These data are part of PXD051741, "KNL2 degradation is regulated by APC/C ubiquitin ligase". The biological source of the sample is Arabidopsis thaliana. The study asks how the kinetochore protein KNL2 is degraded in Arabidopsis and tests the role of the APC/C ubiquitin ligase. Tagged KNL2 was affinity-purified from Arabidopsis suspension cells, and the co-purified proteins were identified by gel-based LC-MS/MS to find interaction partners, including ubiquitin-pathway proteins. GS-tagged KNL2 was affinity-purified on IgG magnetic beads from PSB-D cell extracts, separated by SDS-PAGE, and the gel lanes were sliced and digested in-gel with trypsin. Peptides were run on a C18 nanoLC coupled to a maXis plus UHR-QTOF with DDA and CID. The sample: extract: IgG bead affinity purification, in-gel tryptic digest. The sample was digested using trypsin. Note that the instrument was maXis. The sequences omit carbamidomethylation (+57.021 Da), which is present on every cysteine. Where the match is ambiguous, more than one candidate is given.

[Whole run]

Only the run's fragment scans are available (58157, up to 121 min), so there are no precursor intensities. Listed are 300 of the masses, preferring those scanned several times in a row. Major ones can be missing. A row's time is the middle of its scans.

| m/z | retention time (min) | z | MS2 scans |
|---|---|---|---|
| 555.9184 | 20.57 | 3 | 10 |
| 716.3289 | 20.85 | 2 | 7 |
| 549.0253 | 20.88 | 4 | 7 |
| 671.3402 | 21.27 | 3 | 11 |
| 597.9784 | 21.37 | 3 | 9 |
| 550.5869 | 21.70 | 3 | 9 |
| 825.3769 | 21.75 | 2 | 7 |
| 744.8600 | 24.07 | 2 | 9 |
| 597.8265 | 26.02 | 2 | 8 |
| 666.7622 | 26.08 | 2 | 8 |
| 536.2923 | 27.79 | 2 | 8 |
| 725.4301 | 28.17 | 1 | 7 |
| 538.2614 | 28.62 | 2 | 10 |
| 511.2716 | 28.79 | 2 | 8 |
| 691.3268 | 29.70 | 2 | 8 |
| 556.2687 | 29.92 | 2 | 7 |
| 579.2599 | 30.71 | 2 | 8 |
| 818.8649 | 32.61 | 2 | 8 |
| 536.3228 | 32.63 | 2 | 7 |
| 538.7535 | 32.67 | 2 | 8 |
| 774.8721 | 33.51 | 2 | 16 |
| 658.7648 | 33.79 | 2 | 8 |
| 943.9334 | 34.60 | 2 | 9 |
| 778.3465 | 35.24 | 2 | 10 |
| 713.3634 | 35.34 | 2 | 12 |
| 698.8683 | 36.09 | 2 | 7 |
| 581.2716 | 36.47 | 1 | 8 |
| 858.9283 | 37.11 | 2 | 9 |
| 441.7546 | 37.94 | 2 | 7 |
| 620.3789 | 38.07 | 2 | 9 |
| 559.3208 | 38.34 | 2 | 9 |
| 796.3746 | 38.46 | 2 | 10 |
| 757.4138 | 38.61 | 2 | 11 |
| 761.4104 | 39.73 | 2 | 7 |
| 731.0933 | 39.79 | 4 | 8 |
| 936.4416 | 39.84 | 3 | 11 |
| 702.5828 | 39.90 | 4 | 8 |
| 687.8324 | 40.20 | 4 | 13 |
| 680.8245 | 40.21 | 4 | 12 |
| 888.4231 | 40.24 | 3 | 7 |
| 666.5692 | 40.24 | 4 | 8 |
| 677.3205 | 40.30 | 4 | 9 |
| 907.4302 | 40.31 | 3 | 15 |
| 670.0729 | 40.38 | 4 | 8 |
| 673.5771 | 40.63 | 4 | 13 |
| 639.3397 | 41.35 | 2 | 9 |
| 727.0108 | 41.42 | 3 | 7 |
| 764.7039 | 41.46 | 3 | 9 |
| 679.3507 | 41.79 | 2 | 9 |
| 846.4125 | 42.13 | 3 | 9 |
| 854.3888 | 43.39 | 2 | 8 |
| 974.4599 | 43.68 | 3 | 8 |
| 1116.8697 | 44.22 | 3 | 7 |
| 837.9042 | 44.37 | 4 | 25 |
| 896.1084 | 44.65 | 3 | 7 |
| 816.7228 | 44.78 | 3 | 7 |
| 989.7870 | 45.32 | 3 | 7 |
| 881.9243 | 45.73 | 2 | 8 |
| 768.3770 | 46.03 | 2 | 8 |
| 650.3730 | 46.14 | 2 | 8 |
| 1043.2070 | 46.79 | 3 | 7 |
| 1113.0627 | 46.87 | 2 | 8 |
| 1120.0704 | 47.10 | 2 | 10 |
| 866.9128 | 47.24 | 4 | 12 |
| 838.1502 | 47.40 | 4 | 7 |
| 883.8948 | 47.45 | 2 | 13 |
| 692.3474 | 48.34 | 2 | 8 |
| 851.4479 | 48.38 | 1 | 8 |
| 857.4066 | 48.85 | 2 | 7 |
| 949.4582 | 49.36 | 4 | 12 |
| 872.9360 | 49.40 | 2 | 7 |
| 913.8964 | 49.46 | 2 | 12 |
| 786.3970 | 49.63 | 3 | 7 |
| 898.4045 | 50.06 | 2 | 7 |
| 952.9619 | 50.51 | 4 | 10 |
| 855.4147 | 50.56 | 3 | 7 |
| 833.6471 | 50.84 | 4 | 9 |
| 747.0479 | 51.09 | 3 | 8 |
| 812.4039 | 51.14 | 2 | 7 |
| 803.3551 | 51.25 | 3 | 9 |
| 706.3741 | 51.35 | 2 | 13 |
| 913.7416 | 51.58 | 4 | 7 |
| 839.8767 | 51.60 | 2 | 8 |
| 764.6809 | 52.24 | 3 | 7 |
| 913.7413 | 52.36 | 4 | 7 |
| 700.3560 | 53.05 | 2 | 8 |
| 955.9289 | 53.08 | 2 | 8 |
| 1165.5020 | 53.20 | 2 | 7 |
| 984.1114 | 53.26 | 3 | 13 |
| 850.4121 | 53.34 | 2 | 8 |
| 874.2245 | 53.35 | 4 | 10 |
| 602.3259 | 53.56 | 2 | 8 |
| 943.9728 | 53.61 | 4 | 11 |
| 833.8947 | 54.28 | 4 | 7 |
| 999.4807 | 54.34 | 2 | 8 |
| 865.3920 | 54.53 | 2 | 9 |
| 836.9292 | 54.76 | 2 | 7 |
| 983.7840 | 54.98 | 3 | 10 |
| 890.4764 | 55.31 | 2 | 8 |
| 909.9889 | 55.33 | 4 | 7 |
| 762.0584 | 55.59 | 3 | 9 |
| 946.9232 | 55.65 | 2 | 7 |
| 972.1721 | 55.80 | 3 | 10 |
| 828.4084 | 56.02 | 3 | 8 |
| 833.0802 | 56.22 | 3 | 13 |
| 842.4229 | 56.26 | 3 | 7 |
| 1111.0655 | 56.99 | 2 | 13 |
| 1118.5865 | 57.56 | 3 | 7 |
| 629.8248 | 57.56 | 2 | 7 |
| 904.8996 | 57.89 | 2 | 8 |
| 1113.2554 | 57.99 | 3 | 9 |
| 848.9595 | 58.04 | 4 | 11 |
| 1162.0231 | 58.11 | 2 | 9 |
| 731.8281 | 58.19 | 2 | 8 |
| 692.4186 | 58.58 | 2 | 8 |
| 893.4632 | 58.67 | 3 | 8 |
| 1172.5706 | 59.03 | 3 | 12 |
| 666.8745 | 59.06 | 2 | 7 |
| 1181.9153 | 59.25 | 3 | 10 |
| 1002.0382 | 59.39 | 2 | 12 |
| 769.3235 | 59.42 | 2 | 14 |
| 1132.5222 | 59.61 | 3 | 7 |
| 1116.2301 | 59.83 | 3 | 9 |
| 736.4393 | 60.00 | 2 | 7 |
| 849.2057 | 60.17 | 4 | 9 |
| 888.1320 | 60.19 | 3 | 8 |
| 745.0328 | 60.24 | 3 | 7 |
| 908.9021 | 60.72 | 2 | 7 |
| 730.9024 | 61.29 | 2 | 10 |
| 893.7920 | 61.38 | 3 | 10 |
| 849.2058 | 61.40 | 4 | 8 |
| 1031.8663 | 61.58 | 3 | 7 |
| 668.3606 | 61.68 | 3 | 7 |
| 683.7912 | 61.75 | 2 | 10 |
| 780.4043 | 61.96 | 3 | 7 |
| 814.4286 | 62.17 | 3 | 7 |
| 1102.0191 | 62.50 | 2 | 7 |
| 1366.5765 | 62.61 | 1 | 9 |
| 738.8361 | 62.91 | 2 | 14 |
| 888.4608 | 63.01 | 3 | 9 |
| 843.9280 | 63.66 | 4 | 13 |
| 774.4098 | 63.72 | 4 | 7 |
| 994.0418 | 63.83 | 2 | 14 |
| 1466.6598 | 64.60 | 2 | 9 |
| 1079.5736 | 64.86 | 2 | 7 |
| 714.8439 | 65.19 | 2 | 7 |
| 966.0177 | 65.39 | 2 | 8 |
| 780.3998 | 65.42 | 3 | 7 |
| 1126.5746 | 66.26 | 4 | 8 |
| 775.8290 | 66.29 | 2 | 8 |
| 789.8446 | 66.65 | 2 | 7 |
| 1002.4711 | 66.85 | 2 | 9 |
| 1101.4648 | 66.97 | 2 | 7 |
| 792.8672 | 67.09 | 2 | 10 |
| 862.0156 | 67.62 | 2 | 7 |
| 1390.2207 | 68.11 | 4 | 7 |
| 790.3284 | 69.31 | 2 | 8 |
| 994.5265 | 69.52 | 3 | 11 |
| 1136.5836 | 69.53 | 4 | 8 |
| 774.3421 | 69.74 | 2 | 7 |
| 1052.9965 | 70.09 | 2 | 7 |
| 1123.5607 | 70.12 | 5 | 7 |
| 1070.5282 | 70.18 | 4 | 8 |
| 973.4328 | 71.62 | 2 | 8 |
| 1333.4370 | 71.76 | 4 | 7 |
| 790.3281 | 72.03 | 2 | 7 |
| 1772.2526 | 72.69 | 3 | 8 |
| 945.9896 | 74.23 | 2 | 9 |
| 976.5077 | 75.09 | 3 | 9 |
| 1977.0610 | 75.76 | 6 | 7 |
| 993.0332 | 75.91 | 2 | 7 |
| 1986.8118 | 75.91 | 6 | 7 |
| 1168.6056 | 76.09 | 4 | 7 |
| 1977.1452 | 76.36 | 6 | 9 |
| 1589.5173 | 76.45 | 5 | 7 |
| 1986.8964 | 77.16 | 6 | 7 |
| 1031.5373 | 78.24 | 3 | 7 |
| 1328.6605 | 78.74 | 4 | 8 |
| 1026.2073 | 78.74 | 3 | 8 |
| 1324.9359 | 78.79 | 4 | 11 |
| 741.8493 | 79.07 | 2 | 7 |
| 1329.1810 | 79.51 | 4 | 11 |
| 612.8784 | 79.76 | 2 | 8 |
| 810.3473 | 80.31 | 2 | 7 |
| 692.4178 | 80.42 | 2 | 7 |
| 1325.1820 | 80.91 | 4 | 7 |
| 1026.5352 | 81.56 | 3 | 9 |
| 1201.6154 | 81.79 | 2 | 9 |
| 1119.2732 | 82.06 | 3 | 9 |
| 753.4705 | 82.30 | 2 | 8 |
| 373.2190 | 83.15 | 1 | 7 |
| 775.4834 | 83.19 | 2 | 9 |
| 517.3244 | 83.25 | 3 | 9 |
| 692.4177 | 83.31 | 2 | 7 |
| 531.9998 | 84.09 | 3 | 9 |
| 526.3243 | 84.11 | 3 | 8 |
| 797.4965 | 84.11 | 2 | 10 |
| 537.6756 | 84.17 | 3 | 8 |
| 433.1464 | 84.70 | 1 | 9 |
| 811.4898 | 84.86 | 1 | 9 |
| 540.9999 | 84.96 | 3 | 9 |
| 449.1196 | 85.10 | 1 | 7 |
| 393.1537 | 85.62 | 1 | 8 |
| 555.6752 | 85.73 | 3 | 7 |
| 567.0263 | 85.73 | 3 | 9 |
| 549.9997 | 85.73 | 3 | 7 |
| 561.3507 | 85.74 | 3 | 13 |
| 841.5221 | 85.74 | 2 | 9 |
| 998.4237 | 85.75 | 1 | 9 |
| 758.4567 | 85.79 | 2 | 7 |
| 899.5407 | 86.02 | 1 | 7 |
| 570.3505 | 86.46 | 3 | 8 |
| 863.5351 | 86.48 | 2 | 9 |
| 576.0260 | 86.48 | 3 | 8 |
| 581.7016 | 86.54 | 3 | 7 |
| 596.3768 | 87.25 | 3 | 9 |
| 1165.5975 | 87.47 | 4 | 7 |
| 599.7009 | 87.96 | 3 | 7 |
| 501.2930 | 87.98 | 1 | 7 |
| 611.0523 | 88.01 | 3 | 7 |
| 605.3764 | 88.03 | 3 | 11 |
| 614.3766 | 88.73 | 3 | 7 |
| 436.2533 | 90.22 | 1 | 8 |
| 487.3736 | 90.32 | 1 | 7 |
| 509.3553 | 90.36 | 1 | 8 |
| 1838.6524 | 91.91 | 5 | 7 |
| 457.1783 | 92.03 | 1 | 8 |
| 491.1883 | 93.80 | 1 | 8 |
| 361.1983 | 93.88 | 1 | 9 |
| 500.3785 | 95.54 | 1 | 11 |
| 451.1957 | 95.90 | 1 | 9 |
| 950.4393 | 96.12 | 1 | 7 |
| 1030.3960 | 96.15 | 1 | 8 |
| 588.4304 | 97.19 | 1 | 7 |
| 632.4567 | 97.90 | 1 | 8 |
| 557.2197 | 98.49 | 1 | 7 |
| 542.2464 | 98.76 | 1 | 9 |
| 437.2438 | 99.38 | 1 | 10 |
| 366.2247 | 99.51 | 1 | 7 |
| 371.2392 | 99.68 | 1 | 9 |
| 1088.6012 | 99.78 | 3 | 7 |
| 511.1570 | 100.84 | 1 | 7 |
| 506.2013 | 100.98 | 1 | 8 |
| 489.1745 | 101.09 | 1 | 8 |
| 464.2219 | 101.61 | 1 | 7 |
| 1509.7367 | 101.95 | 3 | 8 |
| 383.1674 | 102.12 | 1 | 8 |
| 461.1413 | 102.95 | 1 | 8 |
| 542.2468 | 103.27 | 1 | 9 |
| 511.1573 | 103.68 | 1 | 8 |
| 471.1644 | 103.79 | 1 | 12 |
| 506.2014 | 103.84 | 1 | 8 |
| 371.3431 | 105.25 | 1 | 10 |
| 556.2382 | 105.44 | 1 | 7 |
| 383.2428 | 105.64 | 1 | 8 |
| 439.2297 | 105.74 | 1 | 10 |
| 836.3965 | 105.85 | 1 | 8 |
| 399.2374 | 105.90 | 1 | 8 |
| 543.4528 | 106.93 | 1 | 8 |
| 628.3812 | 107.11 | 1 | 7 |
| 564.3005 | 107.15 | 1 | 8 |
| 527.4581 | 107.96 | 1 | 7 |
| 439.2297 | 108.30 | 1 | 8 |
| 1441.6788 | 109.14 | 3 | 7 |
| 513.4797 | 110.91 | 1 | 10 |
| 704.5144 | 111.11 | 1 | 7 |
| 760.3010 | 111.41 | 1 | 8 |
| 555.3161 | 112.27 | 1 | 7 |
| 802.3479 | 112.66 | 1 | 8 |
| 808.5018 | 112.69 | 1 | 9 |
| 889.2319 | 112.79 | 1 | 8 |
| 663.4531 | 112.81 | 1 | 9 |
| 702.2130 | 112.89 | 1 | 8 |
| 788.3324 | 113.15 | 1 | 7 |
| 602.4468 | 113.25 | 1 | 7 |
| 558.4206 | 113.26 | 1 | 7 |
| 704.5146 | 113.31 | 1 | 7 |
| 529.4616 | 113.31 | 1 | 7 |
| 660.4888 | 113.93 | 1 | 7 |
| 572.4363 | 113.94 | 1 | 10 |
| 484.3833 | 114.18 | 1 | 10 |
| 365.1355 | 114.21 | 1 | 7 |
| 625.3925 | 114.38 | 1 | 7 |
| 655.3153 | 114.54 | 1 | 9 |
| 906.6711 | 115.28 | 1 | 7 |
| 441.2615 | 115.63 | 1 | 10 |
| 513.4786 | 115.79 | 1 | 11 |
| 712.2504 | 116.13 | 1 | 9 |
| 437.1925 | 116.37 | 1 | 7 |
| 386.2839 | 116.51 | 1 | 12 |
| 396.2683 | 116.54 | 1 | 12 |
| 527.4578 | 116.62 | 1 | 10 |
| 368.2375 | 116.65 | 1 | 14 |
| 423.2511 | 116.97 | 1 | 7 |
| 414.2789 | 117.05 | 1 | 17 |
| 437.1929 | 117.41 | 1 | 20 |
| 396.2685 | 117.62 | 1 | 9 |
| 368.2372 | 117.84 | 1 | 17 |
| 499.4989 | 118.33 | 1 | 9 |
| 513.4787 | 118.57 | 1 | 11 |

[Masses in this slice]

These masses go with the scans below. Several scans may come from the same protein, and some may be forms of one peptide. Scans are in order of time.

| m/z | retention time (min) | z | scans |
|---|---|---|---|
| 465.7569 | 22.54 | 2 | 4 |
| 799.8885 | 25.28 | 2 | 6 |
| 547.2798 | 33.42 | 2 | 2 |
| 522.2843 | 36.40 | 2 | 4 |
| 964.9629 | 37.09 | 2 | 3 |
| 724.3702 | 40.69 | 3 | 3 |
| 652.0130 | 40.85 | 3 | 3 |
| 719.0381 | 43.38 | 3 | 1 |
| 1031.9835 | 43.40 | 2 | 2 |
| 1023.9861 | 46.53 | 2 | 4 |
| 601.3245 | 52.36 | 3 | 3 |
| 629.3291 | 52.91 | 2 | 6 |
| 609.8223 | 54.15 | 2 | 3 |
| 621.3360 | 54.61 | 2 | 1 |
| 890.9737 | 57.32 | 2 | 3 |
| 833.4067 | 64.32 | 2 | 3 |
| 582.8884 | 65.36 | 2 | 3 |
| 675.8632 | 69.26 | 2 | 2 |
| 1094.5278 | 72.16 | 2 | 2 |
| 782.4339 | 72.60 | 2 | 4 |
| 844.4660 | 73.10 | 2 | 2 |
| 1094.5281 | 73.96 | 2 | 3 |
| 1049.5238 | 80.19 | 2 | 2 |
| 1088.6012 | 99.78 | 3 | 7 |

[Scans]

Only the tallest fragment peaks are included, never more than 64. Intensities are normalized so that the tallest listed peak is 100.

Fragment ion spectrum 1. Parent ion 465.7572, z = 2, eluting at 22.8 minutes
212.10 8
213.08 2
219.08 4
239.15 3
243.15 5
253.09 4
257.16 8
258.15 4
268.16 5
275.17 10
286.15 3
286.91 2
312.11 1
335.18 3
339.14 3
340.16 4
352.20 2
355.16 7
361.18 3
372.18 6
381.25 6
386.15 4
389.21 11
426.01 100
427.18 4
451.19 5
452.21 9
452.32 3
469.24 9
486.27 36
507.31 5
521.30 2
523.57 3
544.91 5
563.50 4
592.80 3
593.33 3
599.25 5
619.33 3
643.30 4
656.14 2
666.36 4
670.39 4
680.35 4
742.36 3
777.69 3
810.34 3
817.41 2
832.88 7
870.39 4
Best candidate: LM[+15.9949]ALPNQK
Probability correct: 99%
Alternative assignments: none in contention
From: Protein EXPORTIN 1A (XPO1, Q9SMV6) (or a close relative)
Marked peaks: 486.27: y4; 389.21: y3; 275.17: y2; 469.24: y4-NH3; 257.16: y2-H2O; 381.25: b4-CH4SO; 372.18: y3-NH3; 268.16: b3-CH4SO; 258.15: y2-NH3; 340.16: internal PNQ; 670.39: y6

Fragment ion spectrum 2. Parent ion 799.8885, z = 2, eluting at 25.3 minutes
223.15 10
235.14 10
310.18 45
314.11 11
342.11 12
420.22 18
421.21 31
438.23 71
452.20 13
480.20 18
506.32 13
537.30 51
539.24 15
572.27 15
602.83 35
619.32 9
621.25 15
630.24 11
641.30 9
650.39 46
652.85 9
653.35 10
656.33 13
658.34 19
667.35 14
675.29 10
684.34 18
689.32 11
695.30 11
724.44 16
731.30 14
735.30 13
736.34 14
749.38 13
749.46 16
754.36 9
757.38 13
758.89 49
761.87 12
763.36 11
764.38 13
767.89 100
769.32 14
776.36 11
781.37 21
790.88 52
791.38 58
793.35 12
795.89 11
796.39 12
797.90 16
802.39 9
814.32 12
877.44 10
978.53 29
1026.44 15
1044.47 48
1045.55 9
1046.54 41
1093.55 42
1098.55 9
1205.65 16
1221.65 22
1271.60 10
Best candidate: ETM[+15.9949]KDNDVLVQYK
Probability correct: 99%
Alternative assignments: none in contention
From: Protein EXPORTIN 1A (XPO1, Q9SMV6) (or a close relative)
Marked peaks: 767.89: p-CH4SO^2; 438.23: y3; 791.38: p-NH3^2; 790.88: p-H2O^2; 537.30: y4; 1044.47: b9-H2O; 650.39: y5; 310.18: y2; 1093.55: y9; 421.21: y3-NH3; 978.53: y8; 1221.65: y10; 420.22: y3-H2O; 749.46: y6; 572.27: b10-H2O^2; 621.25: b5; 735.30: b6; 1271.60: b11-H2O

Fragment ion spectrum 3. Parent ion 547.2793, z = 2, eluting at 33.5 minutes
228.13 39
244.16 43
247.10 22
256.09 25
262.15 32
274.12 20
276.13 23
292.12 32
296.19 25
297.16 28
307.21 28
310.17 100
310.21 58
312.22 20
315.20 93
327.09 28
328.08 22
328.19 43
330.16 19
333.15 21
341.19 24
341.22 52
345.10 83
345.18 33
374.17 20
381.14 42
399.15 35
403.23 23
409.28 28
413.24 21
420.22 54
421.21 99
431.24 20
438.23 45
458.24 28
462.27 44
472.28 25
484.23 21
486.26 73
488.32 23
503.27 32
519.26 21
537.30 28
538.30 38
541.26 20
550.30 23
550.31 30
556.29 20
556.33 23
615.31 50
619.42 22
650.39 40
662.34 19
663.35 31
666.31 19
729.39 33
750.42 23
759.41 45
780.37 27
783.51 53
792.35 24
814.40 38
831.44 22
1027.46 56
Compared with scan 2, the neutral mass is about 505.22 Da lighter. Recurring here: scan 2's y2, y3, y4 and y5.
Best candidate: DNDVLVQYK
Probability correct: 99%
Alternative assignments: none in contention
From: Protein EXPORTIN 1A (XPO1, Q9SMV6) (or a close relative)
Marked peaks: 310.17: y2; 421.21: y3-NH3; 345.10: b3; 420.22: y3-H2O; 438.23: y3; 650.39: y5; 327.09: b3-H2O; 537.30: y4; 328.08: b3-NH3

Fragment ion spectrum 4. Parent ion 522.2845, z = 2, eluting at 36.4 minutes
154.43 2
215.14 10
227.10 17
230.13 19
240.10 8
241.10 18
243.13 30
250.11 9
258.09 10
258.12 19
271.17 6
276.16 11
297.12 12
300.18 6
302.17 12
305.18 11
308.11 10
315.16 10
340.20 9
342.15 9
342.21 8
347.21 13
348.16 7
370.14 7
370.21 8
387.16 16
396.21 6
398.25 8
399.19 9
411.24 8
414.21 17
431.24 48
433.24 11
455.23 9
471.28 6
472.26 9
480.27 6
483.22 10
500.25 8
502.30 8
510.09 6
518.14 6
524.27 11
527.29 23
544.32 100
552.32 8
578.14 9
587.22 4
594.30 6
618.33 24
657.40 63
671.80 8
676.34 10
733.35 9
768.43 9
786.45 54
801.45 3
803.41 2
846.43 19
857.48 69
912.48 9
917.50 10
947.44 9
Best candidate: WAEIIGQAR
Probability correct: 99%
Alternative assignments: none in contention
From: Protein EXPORTIN 1A (XPO1, Q9SMV6) (or a close relative)
Marked peaks: 544.32: y5; 857.48: y8; 657.40: y6; 786.45: y7; 431.24: y4; 527.29: y5-NH3; 258.12: b2; 230.13: a2; 414.21: y4-NH3; 387.16: b3; 768.43: y7-H2O; 472.26: a4; 500.25: b4; 370.21: internal IGQA

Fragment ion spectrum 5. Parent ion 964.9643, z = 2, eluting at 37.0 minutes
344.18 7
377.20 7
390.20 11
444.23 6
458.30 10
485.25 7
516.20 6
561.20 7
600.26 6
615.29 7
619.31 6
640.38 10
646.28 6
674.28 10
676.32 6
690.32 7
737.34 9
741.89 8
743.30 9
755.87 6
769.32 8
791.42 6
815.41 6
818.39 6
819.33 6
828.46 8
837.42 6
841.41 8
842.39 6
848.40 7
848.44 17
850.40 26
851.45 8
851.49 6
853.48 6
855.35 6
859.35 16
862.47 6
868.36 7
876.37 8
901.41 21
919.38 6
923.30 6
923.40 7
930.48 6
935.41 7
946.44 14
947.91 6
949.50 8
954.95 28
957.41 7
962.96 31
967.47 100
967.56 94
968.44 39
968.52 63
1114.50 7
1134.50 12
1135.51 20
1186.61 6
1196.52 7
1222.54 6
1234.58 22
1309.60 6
Best candidate: ETLIYLSHLDHDDTEK
Probability correct: 90%
Alternative assignments: none in contention
From: Protein EXPORTIN 1A (XPO1, Q9SMV6)
Marked peaks: 859.35: y7; 841.41: y14-NH3^2; 377.20: y3; 344.18: b3; 1196.52: y10; 1309.60: y11; 818.39: b14-H2O^2

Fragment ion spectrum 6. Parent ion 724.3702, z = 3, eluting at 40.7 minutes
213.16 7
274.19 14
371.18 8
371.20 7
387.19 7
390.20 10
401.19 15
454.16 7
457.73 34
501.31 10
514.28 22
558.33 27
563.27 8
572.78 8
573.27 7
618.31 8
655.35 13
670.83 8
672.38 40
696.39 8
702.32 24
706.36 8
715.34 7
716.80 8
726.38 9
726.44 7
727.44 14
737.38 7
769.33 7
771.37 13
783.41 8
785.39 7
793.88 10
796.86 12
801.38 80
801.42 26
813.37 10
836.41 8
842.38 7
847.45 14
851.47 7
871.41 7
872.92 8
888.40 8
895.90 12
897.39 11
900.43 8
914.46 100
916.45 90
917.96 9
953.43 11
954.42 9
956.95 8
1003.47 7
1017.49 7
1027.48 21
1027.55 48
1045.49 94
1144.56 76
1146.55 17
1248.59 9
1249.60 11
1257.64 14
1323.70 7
Best candidate: M[+15.9949]AKPEEVLIVEDENGNIVR
Probability correct: 99%
Alternative assignments: none in contention
From: Protein EXPORTIN 1A (XPO1, Q9SMV6)
Marked peaks: 914.46: b8; 1045.49: y9; 916.45: y8; 801.38: b7; 1144.56: y10; 1027.55: b9; 672.38: y6; 457.73: b8^2; 558.33: y5; 801.42: y7; 702.32: b6; 514.28: b9^2; 1027.48: y9-H2O; 401.19: b7^2; 1257.64: y11; 274.19: y2; 655.35: y6-NH3; 501.31: y4; 783.41: y7-H2O; 572.78: y10^2; 573.27: b5; 213.16: internal VL; 737.38: b7-CH4SO

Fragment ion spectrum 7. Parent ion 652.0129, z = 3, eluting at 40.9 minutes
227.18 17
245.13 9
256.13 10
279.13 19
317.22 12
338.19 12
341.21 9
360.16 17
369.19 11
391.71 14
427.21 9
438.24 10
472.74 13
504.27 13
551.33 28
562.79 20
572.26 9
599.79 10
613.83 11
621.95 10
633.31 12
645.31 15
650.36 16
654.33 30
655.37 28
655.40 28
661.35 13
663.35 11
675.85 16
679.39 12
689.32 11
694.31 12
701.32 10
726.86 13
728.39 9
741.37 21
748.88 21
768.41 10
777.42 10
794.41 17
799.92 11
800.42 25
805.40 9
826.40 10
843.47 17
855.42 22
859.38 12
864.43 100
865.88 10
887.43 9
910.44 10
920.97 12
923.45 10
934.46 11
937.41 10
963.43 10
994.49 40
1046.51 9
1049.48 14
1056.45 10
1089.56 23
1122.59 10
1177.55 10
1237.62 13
Best candidate: LIETFLDKAEDQPHIGK
Probability correct: 99%
Alternative assignments: none in contention
From: Protein EXPORTIN 1A (XPO1, Q9SMV6)
Marked peaks: 864.43: y15^2; 994.49: y9; 551.33: y5; 855.42: y15-H2O^2; 794.41: y7; 227.18: b2; 675.85: y12^2; 1237.62: y11; 679.39: y6; 317.22: y3; 920.97: y16^2; 799.92: y14^2; 923.45: y8; 1122.59: y10

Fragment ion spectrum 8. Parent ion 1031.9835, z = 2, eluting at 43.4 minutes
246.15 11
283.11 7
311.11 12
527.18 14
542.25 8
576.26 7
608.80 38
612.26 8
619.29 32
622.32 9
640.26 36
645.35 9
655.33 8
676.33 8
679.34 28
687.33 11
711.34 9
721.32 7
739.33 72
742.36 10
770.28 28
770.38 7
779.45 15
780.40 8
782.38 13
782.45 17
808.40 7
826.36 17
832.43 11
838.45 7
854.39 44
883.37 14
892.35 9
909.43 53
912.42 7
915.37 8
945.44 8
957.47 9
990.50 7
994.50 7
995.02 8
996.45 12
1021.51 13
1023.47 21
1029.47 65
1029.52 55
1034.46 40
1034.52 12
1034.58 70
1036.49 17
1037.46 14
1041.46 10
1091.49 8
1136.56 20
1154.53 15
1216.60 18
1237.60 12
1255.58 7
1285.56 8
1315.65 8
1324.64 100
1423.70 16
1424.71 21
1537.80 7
Best candidate: M[+15.9949]YSELVSTNITEGGPYASK
Probability correct: 99%
Alternative assignments: none in contention
From: Protein EXPORTIN 1A (XPO1, Q9SMV6)
Marked peaks: 1324.64: y13; 739.33: b6; 909.43: y9; 640.26: b5; 679.34: y7; 1424.71: y14+i; 1023.47: p-NH3^2; 1136.56: y11; 826.36: b7; 1423.70: y14; 1154.53: b10; 527.18: b4; 1237.60: y12; 311.11: b2; 1041.46: b9; 711.34: a6; 622.32: y6; 612.26: a5; 576.26: b5-CH4SO; 1255.58: b11; 721.32: b6-H2O; 283.11: a2

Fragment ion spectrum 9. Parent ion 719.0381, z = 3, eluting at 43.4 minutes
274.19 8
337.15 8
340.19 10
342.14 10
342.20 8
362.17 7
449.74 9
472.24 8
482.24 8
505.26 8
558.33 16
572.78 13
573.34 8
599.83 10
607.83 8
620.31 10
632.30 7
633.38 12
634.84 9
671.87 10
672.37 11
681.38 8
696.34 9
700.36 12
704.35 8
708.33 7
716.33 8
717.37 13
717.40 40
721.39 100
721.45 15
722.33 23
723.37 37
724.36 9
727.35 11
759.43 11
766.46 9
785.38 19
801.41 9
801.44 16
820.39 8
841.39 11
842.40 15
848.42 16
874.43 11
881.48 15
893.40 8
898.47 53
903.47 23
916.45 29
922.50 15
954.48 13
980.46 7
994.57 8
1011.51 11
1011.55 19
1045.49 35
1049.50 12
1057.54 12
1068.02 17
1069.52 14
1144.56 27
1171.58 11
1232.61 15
Against scan 6, this peptide measures about 16.00 Da lighter. Recurring here: that scan's y2, y5, y6, y7, y8, y9, y10 and y10^2. Shifted by that mass, divided by the ion's charge: that scan's b7 to 785.38, b8 to 898.47, b8^2 to 449.74, b9 to 1011.55.
Best candidate: MAKPEEVLIVEDENGNIVR
Probability correct: 99%
Alternative assignments: none in contention
From: Protein EXPORTIN 1A (XPO1, Q9SMV6)
Marked peaks: 898.47: b8; 1045.49: y9; 916.45: y8; 1144.56: y10; 785.38: b7; 1011.55: b9; 558.33: y5; 572.78: y10^2; 672.37: y6; 620.31: y11-H2O^2; 449.74: b8^2; 801.41: y7; 681.38: internal PEEVLI; 274.19: y2; 342.20: internal EVL

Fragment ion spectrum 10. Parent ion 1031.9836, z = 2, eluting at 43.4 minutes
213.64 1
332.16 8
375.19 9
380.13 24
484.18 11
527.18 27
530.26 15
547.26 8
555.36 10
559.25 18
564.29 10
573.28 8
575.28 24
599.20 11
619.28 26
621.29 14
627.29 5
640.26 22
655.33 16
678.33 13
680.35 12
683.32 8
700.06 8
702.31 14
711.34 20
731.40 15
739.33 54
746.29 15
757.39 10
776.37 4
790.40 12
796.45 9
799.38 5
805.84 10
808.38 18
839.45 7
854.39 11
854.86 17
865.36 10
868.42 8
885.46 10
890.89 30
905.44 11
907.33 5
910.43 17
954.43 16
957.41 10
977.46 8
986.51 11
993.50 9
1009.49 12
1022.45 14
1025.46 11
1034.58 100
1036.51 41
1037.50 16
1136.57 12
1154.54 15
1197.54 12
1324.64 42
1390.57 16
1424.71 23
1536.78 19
Same precursor as scan 8 and at about the same time. Shared peaks include scan 8's b4, b5, b6, b10 and y13.
Best candidate: M[+15.9949]YSELVSTNITEGGPYASK
Probability correct: 90%
Alternative assignments: none in contention
From: Protein EXPORTIN 1A (XPO1, Q9SMV6)
Marked peaks: 739.33: b6; 1324.64: y13; 527.18: b4; 380.13: b3-H2O; 640.26: b5; 1536.78: y15; 808.38: y8; 1154.54: b10; 868.42: y17-NH3^2; 332.16: internal PYA

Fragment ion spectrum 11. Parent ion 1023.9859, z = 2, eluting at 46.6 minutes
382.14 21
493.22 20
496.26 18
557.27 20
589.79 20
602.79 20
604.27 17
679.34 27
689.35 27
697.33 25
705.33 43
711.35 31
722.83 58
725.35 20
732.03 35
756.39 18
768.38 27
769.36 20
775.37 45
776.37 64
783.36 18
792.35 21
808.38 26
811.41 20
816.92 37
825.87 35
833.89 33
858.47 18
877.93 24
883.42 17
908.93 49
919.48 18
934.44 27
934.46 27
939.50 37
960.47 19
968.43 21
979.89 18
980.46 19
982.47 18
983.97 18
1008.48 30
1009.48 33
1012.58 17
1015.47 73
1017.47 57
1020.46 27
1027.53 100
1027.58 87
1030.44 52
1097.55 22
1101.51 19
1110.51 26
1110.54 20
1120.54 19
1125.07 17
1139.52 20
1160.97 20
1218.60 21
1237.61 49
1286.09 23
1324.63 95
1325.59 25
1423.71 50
Relative to scan 8, the neutral mass is about 16.00 Da lighter. The peaks in common include that scan's y7, y12, y13 and y14.
Best candidate: MYSELVSTNITEGGPYASK
Probability correct: 90%
Alternative assignments: none in contention
From: Protein EXPORTIN 1A (XPO1, Q9SMV6)
Marked peaks: 1324.63: y13; 1015.47: p-NH3^2; 1423.71: y14; 1237.61: y12; 705.33: b6-H2O; 679.34: y7; 808.38: y8; 382.14: b3; 792.35: b7-H2O; 1120.54: b10-H2O

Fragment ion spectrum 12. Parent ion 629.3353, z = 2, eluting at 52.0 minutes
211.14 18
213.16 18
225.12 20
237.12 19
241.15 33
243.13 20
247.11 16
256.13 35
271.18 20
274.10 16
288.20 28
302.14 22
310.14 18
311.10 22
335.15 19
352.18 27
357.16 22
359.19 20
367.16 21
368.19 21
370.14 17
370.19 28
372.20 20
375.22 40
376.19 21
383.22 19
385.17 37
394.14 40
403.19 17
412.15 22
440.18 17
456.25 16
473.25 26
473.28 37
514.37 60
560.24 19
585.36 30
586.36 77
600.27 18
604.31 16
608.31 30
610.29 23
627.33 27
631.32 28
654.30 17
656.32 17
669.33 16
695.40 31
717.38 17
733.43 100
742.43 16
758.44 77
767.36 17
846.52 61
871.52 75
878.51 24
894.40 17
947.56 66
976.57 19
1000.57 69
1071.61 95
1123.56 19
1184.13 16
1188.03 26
Best candidate: M[+15.9949]YTIFIGQLR
Probability correct: 99%
Alternative assignments: none in contention
From: Protein EXPORTIN 1A (XPO1, Q9SMV6)
Marked peaks: 733.43: y6; 586.36: y5; 947.56: y8; 846.52: y7; 394.14: b3-H2O; 473.28: y4; 288.20: y2; 412.15: b3; 311.10: b2; 271.18: y2-NH3; 654.30: b5-H2O; 767.36: b6-H2O; 456.25: y4-NH3; 247.11: b2-CH4SO

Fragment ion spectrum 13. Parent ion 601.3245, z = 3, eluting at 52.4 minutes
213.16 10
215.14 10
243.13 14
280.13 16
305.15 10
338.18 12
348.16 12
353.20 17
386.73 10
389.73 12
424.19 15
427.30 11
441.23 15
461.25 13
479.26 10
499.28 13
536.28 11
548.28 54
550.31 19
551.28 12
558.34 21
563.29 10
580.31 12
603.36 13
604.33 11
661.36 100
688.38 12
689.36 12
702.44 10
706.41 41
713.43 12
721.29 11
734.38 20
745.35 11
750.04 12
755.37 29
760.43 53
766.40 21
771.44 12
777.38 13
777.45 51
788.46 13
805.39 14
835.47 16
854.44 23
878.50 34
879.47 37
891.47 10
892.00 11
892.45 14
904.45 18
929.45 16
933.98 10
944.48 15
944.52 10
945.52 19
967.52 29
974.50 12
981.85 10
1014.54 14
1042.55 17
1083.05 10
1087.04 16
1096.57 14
Best candidate: LIHELCLYVLSASQR
Probability correct: 90%
Alternative assignments: none in contention
From: Protein EXPORTIN 1A (XPO1, Q9SMV6) (or a close relative)
Marked peaks: 661.36: y6; 548.28: y5; 760.43: y7; 879.47: b7; 1042.55: b8; 1014.54: a8; 461.25: y4

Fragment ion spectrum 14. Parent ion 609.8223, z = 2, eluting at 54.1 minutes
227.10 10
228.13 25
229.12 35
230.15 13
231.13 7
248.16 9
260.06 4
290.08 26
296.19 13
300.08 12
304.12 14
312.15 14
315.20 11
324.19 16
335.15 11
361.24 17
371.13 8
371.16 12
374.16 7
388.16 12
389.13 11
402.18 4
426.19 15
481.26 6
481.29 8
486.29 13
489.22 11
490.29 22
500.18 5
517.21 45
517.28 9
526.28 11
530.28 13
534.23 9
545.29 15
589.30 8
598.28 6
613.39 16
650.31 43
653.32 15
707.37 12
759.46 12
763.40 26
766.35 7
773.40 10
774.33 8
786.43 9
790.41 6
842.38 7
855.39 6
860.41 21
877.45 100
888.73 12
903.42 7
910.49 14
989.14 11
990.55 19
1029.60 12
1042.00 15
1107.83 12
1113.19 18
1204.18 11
Best candidate: DLLNLCEITK
Probability correct: 99%
Alternative assignments: none in contention
From: Protein EXPORTIN 1A (XPO1, Q9SMV6)
Marked peaks: 877.45: y7; 517.21: internal NLCE; 650.31: y5; 229.12: b2; 763.40: y6; 490.29: y4; 860.41: y7-NH3; 361.24: y3; 324.19: b3-H2O; 230.15: y2-H2O; 388.16: internal NLC; 248.16: y2

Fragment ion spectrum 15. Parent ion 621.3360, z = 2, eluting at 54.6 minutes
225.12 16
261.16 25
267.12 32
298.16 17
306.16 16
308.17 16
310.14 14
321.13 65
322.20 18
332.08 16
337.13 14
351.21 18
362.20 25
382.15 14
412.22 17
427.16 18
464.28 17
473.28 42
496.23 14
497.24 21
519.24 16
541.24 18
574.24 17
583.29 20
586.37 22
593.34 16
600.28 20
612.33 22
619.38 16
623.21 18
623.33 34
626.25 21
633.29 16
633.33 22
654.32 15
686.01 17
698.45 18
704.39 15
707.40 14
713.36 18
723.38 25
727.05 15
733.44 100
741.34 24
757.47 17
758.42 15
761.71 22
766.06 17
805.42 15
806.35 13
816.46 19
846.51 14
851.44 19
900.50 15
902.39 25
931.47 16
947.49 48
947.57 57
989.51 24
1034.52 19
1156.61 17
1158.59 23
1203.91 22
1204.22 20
Compared with scan 12, the neutral mass is about 16.00 Da lighter. The peaks in common include scan 12's y4, y5, y6, y7 and y8.
Best candidate: MYTIFIGQLR
Probability correct: 98%
Alternative assignments: none in contention
From: Protein EXPORTIN 1A (XPO1, Q9SMV6)
Marked peaks: 733.44: y6; 947.57: y8; 473.28: y4; 267.12: a2; 362.20: internal TIF; 586.37: y5; 612.33: p-H2O^2; 846.51: y7

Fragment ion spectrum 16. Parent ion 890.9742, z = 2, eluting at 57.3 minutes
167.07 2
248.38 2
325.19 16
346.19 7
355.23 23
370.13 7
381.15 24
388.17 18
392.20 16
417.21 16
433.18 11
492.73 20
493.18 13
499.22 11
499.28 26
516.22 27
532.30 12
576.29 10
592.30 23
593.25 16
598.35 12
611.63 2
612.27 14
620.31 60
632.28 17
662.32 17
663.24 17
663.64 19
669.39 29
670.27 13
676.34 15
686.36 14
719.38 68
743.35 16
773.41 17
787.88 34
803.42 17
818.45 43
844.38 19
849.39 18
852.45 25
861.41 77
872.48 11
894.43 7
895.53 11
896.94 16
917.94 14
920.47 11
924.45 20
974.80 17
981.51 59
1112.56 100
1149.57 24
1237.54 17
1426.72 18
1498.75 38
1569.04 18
Best candidate: AVIASNIMYVVGQYPR
Probability correct: 90%
Alternative assignments: none in contention
From: Protein EXPORTIN 1A (XPO1, Q9SMV6)
Marked peaks: 1112.56: y9; 719.38: y6; 620.31: y5; 981.51: y8; 818.45: y7; 669.39: b7; 355.23: b4; 1426.72: y12

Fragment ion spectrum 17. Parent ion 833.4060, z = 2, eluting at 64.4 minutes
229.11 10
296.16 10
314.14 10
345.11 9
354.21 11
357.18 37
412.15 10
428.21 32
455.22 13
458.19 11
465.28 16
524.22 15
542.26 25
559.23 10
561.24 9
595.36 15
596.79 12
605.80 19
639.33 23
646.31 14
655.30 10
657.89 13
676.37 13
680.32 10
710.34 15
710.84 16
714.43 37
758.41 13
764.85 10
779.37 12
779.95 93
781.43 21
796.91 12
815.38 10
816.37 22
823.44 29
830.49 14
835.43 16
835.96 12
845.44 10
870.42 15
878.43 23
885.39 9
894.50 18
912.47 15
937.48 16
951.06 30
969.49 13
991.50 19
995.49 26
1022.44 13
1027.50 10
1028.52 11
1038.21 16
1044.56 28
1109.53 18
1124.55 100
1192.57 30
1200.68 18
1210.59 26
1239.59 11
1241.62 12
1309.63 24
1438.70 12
Best candidate: DLQANPDMWLQVVH
Probability correct: 99%
Alternative assignments: none in contention
From: Protein EXPORTIN 1A (XPO1, Q9SMV6)
Marked peaks: 1124.55: y9; 357.18: b3; 428.21: b4; 542.26: b5; 1309.63: y11; 781.43: y6; 710.84: y12-NH3^2; 912.47: y7; 710.34: y12-H2O^2; 595.36: y5; 646.31: y11-H2O^2; 354.21: y3; 229.11: b2; 1027.50: y8; 314.14: internal QAN; 885.39: b8

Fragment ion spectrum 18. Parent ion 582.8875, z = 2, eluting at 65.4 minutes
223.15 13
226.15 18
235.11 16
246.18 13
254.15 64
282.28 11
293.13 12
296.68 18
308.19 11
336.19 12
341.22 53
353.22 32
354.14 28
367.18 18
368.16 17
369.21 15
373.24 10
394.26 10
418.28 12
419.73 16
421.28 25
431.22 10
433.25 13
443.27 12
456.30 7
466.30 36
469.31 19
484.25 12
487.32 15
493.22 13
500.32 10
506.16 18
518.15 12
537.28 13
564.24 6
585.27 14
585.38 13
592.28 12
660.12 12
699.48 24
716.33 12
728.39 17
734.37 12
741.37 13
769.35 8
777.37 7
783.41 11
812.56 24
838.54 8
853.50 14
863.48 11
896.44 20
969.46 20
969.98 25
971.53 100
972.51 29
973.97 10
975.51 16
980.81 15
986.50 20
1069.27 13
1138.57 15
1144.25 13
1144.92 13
Best candidate: [+26.0157]-LNVILVQIVK
Probability correct: 90%
Alternative assignments: none in contention
From: Protein EXPORTIN 1A (XPO1, Q9SMV6)
Marked peaks: 254.15: b2; 341.22: internal LVQ; 466.30: b4; 353.22: b3; 699.48: y6; 812.56: y7; 226.15: a2; 487.32: y4; 246.18: y2; 336.19: b3-NH3

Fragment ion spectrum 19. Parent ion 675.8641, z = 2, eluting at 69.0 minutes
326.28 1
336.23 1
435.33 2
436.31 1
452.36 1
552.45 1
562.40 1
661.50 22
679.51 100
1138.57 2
Best candidate: LVMDSIIWAFR
Probability correct: 60%
Alternative assignments: none in contention
From: Protein EXPORTIN 1A (XPO1, Q9SMV6), if the peptide is right
Marked peaks: 1138.57: y9

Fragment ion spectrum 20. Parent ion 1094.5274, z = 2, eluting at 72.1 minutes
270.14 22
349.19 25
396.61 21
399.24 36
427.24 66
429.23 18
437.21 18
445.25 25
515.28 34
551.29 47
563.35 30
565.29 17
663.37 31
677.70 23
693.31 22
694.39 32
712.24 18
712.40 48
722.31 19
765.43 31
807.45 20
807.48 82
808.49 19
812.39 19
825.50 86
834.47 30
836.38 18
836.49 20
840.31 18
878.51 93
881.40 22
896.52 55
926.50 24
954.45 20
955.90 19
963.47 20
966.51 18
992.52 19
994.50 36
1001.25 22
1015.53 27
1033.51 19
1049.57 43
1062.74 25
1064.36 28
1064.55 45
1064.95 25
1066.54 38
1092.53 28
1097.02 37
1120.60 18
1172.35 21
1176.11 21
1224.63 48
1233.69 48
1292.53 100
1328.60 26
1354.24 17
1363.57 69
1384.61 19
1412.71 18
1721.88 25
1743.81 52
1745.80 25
Best candidate: MLSIPGLIAPNEIQDEM[+15.9949]VDS
Probability correct: 90%
Alternative assignments: none in contention
From: Protein EXPORTIN 1A (XPO1, Q9SMV6)
Marked peaks: 1292.53: y11; 878.51: b9-H2O; 825.50: b8; 807.48: b8-H2O; 1363.57: y12; 427.24: b4-H2O; 896.52: b9; 1743.81: y16; 712.40: b7; 694.39: b7-H2O; 445.25: b4; 1721.88: b16
Likely interfering peptide: LFESYAEILASQGLLTTAMK (2+, m/z 1093.57): 349.19: y3; 551.29: y5; 834.47: y8; 1049.57: y10; 1066.54: b9; 1120.60: y11; 1233.69: y12

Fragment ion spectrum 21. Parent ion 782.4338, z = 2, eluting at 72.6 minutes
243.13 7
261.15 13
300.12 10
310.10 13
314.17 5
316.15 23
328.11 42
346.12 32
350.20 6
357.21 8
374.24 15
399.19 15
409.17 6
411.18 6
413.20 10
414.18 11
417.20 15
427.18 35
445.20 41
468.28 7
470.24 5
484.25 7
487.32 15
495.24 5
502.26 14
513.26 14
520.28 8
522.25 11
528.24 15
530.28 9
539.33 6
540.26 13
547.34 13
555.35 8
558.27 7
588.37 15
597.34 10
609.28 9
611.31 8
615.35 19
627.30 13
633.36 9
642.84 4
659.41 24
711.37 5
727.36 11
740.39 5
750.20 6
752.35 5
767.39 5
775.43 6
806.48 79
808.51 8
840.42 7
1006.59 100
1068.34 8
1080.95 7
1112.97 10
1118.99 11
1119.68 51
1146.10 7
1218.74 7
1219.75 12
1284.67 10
Best candidate: ESEVLSLFATIINK
Probability correct: 99%
Alternative assignments: none in contention
From: Protein EXPORTIN 1A (XPO1, Q9SMV6) (or a close relative)
Marked peaks: 1006.59: y9; 806.48: y7; 1119.68: y10; 328.11: b3-H2O; 445.20: b4; 427.18: b4-H2O; 346.12: b3; 659.41: y6; 316.15: internal SEV; 417.20: a4; 588.37: y5; 374.24: y3; 487.32: y4; 627.30: b6-H2O; 540.26: b5-H2O; 261.15: y2; 530.28: a5; 357.21: y3-NH3; 558.27: b5; 1218.74: y11; 740.39: b7-H2O

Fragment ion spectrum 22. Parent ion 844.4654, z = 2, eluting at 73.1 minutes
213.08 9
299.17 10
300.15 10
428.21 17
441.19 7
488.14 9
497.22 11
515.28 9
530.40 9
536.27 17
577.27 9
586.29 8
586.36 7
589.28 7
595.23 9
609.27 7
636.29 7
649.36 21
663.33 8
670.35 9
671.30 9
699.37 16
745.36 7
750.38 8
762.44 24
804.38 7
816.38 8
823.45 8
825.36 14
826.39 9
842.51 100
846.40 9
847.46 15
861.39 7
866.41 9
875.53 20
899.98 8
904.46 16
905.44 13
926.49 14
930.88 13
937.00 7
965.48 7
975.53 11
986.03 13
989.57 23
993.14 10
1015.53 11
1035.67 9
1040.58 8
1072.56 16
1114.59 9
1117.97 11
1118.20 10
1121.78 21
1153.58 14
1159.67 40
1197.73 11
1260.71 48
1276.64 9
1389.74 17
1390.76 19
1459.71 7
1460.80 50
Best candidate: NIAETGLNLLLEM[+15.9949]LK
Probability correct: 99%
Alternative assignments: none in contention
From: Protein EXPORTIN 1A (XPO1, Q9SMV6) (or a close relative)
Marked peaks: 1460.80: y13; 1260.71: y11; 1159.67: y10; 762.44: y6; 989.57: y8; 649.36: y5; 875.53: y7; 428.21: b4; 1389.74: y12; 536.27: y4; 699.37: b7; 926.49: b9; 299.17: b3; 586.29: b6

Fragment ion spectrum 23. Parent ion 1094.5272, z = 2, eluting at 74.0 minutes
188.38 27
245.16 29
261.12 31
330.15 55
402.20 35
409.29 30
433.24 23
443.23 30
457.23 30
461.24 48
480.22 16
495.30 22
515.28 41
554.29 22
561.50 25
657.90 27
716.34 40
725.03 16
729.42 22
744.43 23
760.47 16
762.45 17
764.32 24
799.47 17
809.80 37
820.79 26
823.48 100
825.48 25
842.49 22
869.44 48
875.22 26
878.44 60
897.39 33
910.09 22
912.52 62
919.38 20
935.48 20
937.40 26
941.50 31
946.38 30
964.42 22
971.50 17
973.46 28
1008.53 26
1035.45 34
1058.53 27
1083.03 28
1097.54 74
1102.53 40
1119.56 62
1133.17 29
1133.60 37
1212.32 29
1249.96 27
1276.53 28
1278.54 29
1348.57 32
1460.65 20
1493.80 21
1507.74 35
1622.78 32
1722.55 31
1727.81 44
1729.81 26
Best candidate: M[+15.9949]LSIPGLIAPNEIQDEMVDS
Probability correct: 90%
Alternative assignments: none in contention
From: Protein EXPORTIN 1A (XPO1, Q9SMV6)
Marked peaks: 823.48: b8-H2O; 912.52: b9; 330.15: b3-H2O; 461.24: b4; 1727.81: y16; 261.12: b2; 443.23: b4-H2O; 1276.53: y11; 433.24: a4; 1493.80: b14; 919.38: y8-NH3; 1460.65: y13

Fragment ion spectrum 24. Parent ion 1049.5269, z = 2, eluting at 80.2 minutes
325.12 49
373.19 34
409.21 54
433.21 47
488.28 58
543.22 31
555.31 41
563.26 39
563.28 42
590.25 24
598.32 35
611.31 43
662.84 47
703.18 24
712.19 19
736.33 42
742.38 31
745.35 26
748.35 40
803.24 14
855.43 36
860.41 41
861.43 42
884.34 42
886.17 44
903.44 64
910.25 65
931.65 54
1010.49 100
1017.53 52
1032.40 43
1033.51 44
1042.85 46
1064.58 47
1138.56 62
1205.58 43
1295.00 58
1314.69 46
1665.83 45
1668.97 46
Best candidate: [+42.0106]-NYISEVIVQLSSNEASFR
Probability correct: 40%
Alternative assignments: none in contention
From: Protein EXPORTIN 1A (XPO1, Q9SMV6), if the peptide is right
Marked peaks: 1010.49: y9; 1138.56: y10; 409.21: y3; 433.21: b3; 1665.83: y15; 861.43: b7; 748.35: b6

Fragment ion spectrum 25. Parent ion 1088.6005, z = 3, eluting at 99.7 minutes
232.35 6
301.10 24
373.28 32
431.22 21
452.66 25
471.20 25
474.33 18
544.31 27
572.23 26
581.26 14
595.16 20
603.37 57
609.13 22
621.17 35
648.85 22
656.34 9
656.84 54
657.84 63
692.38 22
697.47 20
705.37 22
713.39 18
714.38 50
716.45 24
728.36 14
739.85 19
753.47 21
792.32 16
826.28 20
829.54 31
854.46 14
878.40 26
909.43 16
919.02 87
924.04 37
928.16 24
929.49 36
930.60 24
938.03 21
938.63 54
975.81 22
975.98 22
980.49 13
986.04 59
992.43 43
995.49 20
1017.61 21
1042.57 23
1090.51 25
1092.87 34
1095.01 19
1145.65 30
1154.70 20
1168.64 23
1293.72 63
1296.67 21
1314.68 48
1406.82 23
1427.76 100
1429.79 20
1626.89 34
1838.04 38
Best candidate: ATLSALHAYLSWIPLGYIFESTLLETLLK
Probability correct: 90%
Alternative assignments: none in contention
From: Protein EXPORTIN 1A (XPO1, Q9SMV6)
Marked peaks: 1427.76: b13; 919.02: y16^2; 1293.72: y11; 657.84: b12^2; 986.04: b18^2; 603.37: y5; 714.38: b13^2; 1314.68: b12; 929.49: b17^2; 1626.89: y14; 373.28: y3; 829.54: y7; 544.31: internal PLGYI; 930.60: y8; 716.45: y6; 1168.64: y20^2; 1406.82: y12; 1296.67: b12-H2O; 431.22: internal PLGY; 1017.61: y9; 474.33: y4

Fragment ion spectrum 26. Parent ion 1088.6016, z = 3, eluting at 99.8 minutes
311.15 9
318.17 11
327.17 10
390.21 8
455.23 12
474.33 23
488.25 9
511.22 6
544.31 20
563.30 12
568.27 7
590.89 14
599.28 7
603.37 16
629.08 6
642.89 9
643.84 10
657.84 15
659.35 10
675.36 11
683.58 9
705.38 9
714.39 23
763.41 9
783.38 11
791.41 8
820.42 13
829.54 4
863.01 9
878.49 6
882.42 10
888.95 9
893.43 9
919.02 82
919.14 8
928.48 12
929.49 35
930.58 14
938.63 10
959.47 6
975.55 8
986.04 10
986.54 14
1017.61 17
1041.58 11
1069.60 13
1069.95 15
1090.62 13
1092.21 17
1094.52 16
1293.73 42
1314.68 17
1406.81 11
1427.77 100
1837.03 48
The same precursor as scan 25 and at about the same time. Recurring here: that scan's y4, y5, y7, y8, y9, y11, y12 and y16^2.
Best candidate: ATLSALHAYLSWIPLGYIFESTLLETLLK
Probability correct: 90%
Alternative assignments: none in contention
From: Protein EXPORTIN 1A (XPO1, Q9SMV6)
Marked peaks: 1427.77: b13; 919.02: y16^2; 1837.03: y16; 1293.73: y11; 929.49: b17^2; 474.33: y4; 714.39: b13^2; 544.31: internal PLGYI; 1017.61: y9; 1314.68: b12; 603.37: y5; 657.84: b12^2; 986.54: b18^2+i; 930.58: y8; 928.48: b9; 1406.81: y12; 1041.58: b10; 986.04: b18^2; 705.38: b13-H2O^2; 975.55: y17^2; 829.54: y7

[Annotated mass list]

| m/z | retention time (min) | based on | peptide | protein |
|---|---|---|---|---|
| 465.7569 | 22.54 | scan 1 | LM[+15.9949]ALPNQK | XPO1 (or a close relative) |
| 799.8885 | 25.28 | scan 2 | ETM[+15.9949]KDNDVLVQYK | XPO1 (or a close relative) |
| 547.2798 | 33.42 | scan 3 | DNDVLVQYK | XPO1 (or a close relative) |
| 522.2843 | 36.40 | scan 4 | WAEIIGQAR | XPO1 (or a close relative) |
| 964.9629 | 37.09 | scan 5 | ETLIYLSHLDHDDTEK | XPO1 |
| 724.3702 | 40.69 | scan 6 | M[+15.9949]AKPEEVLIVEDENGNIVR | XPO1 |
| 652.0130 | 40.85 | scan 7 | LIETFLDKAEDQPHIGK | XPO1 |
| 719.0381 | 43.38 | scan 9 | MAKPEEVLIVEDENGNIVR | XPO1 |
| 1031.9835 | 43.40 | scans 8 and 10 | M[+15.9949]YSELVSTNITEGGPYASK | XPO1 |
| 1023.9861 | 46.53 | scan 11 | MYSELVSTNITEGGPYASK | XPO1 |
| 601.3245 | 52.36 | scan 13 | LIHELCLYVLSASQR | XPO1 (or a close relative) |
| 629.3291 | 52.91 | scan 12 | M[+15.9949]YTIFIGQLR | XPO1 |
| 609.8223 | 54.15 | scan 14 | DLLNLCEITK | XPO1 |
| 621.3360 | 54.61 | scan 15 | MYTIFIGQLR | XPO1 |
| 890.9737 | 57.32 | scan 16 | AVIASNIMYVVGQYPR | XPO1 |
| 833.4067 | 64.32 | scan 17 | DLQANPDMWLQVVH | XPO1 |
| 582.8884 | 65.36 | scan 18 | [+26.0157]-LNVILVQIVK | XPO1 |
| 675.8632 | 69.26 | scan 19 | LVMDSIIWAFR (uncertain) | XPO1, if the peptide is right |
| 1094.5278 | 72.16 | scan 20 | MLSIPGLIAPNEIQDEM[+15.9949]VDS | XPO1 |
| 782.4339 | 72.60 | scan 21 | ESEVLSLFATIINK | XPO1 (or a close relative) |
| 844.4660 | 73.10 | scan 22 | NIAETGLNLLLEM[+15.9949]LK | XPO1 (or a close relative) |
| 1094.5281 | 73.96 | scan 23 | M[+15.9949]LSIPGLIAPNEIQDEMVDS | XPO1 |
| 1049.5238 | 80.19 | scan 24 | [+42.0106]-NYISEVIVQLSSNEASFR (only a guess) | XPO1, if the peptide is right |
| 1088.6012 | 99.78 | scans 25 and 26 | ATLSALHAYLSWIPLGYIFESTLLETLLK | XPO1 |

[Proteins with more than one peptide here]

- Scans 1, 2, 3, 4, 5, 6, 7, 8, 9, 10, 11, 12, 13, 14, 15, 16, 17, 18, 20, 21, 22, 23, 25 and 26: 18 peptides of Protein EXPORTIN 1A (XPO1, Q9SMV6). These scans cover residues 43-56, 121-130, 195-209, 215-243, 277-286, 427-458, 462-477, 526-535, 541-556, 660-676, 726-744, 761-777, 800-813, 891-905 and 1056-1075 of its 1075 residues. 7 of the peptides could also come from a close relative. Scans 19 and 24 may belong here too.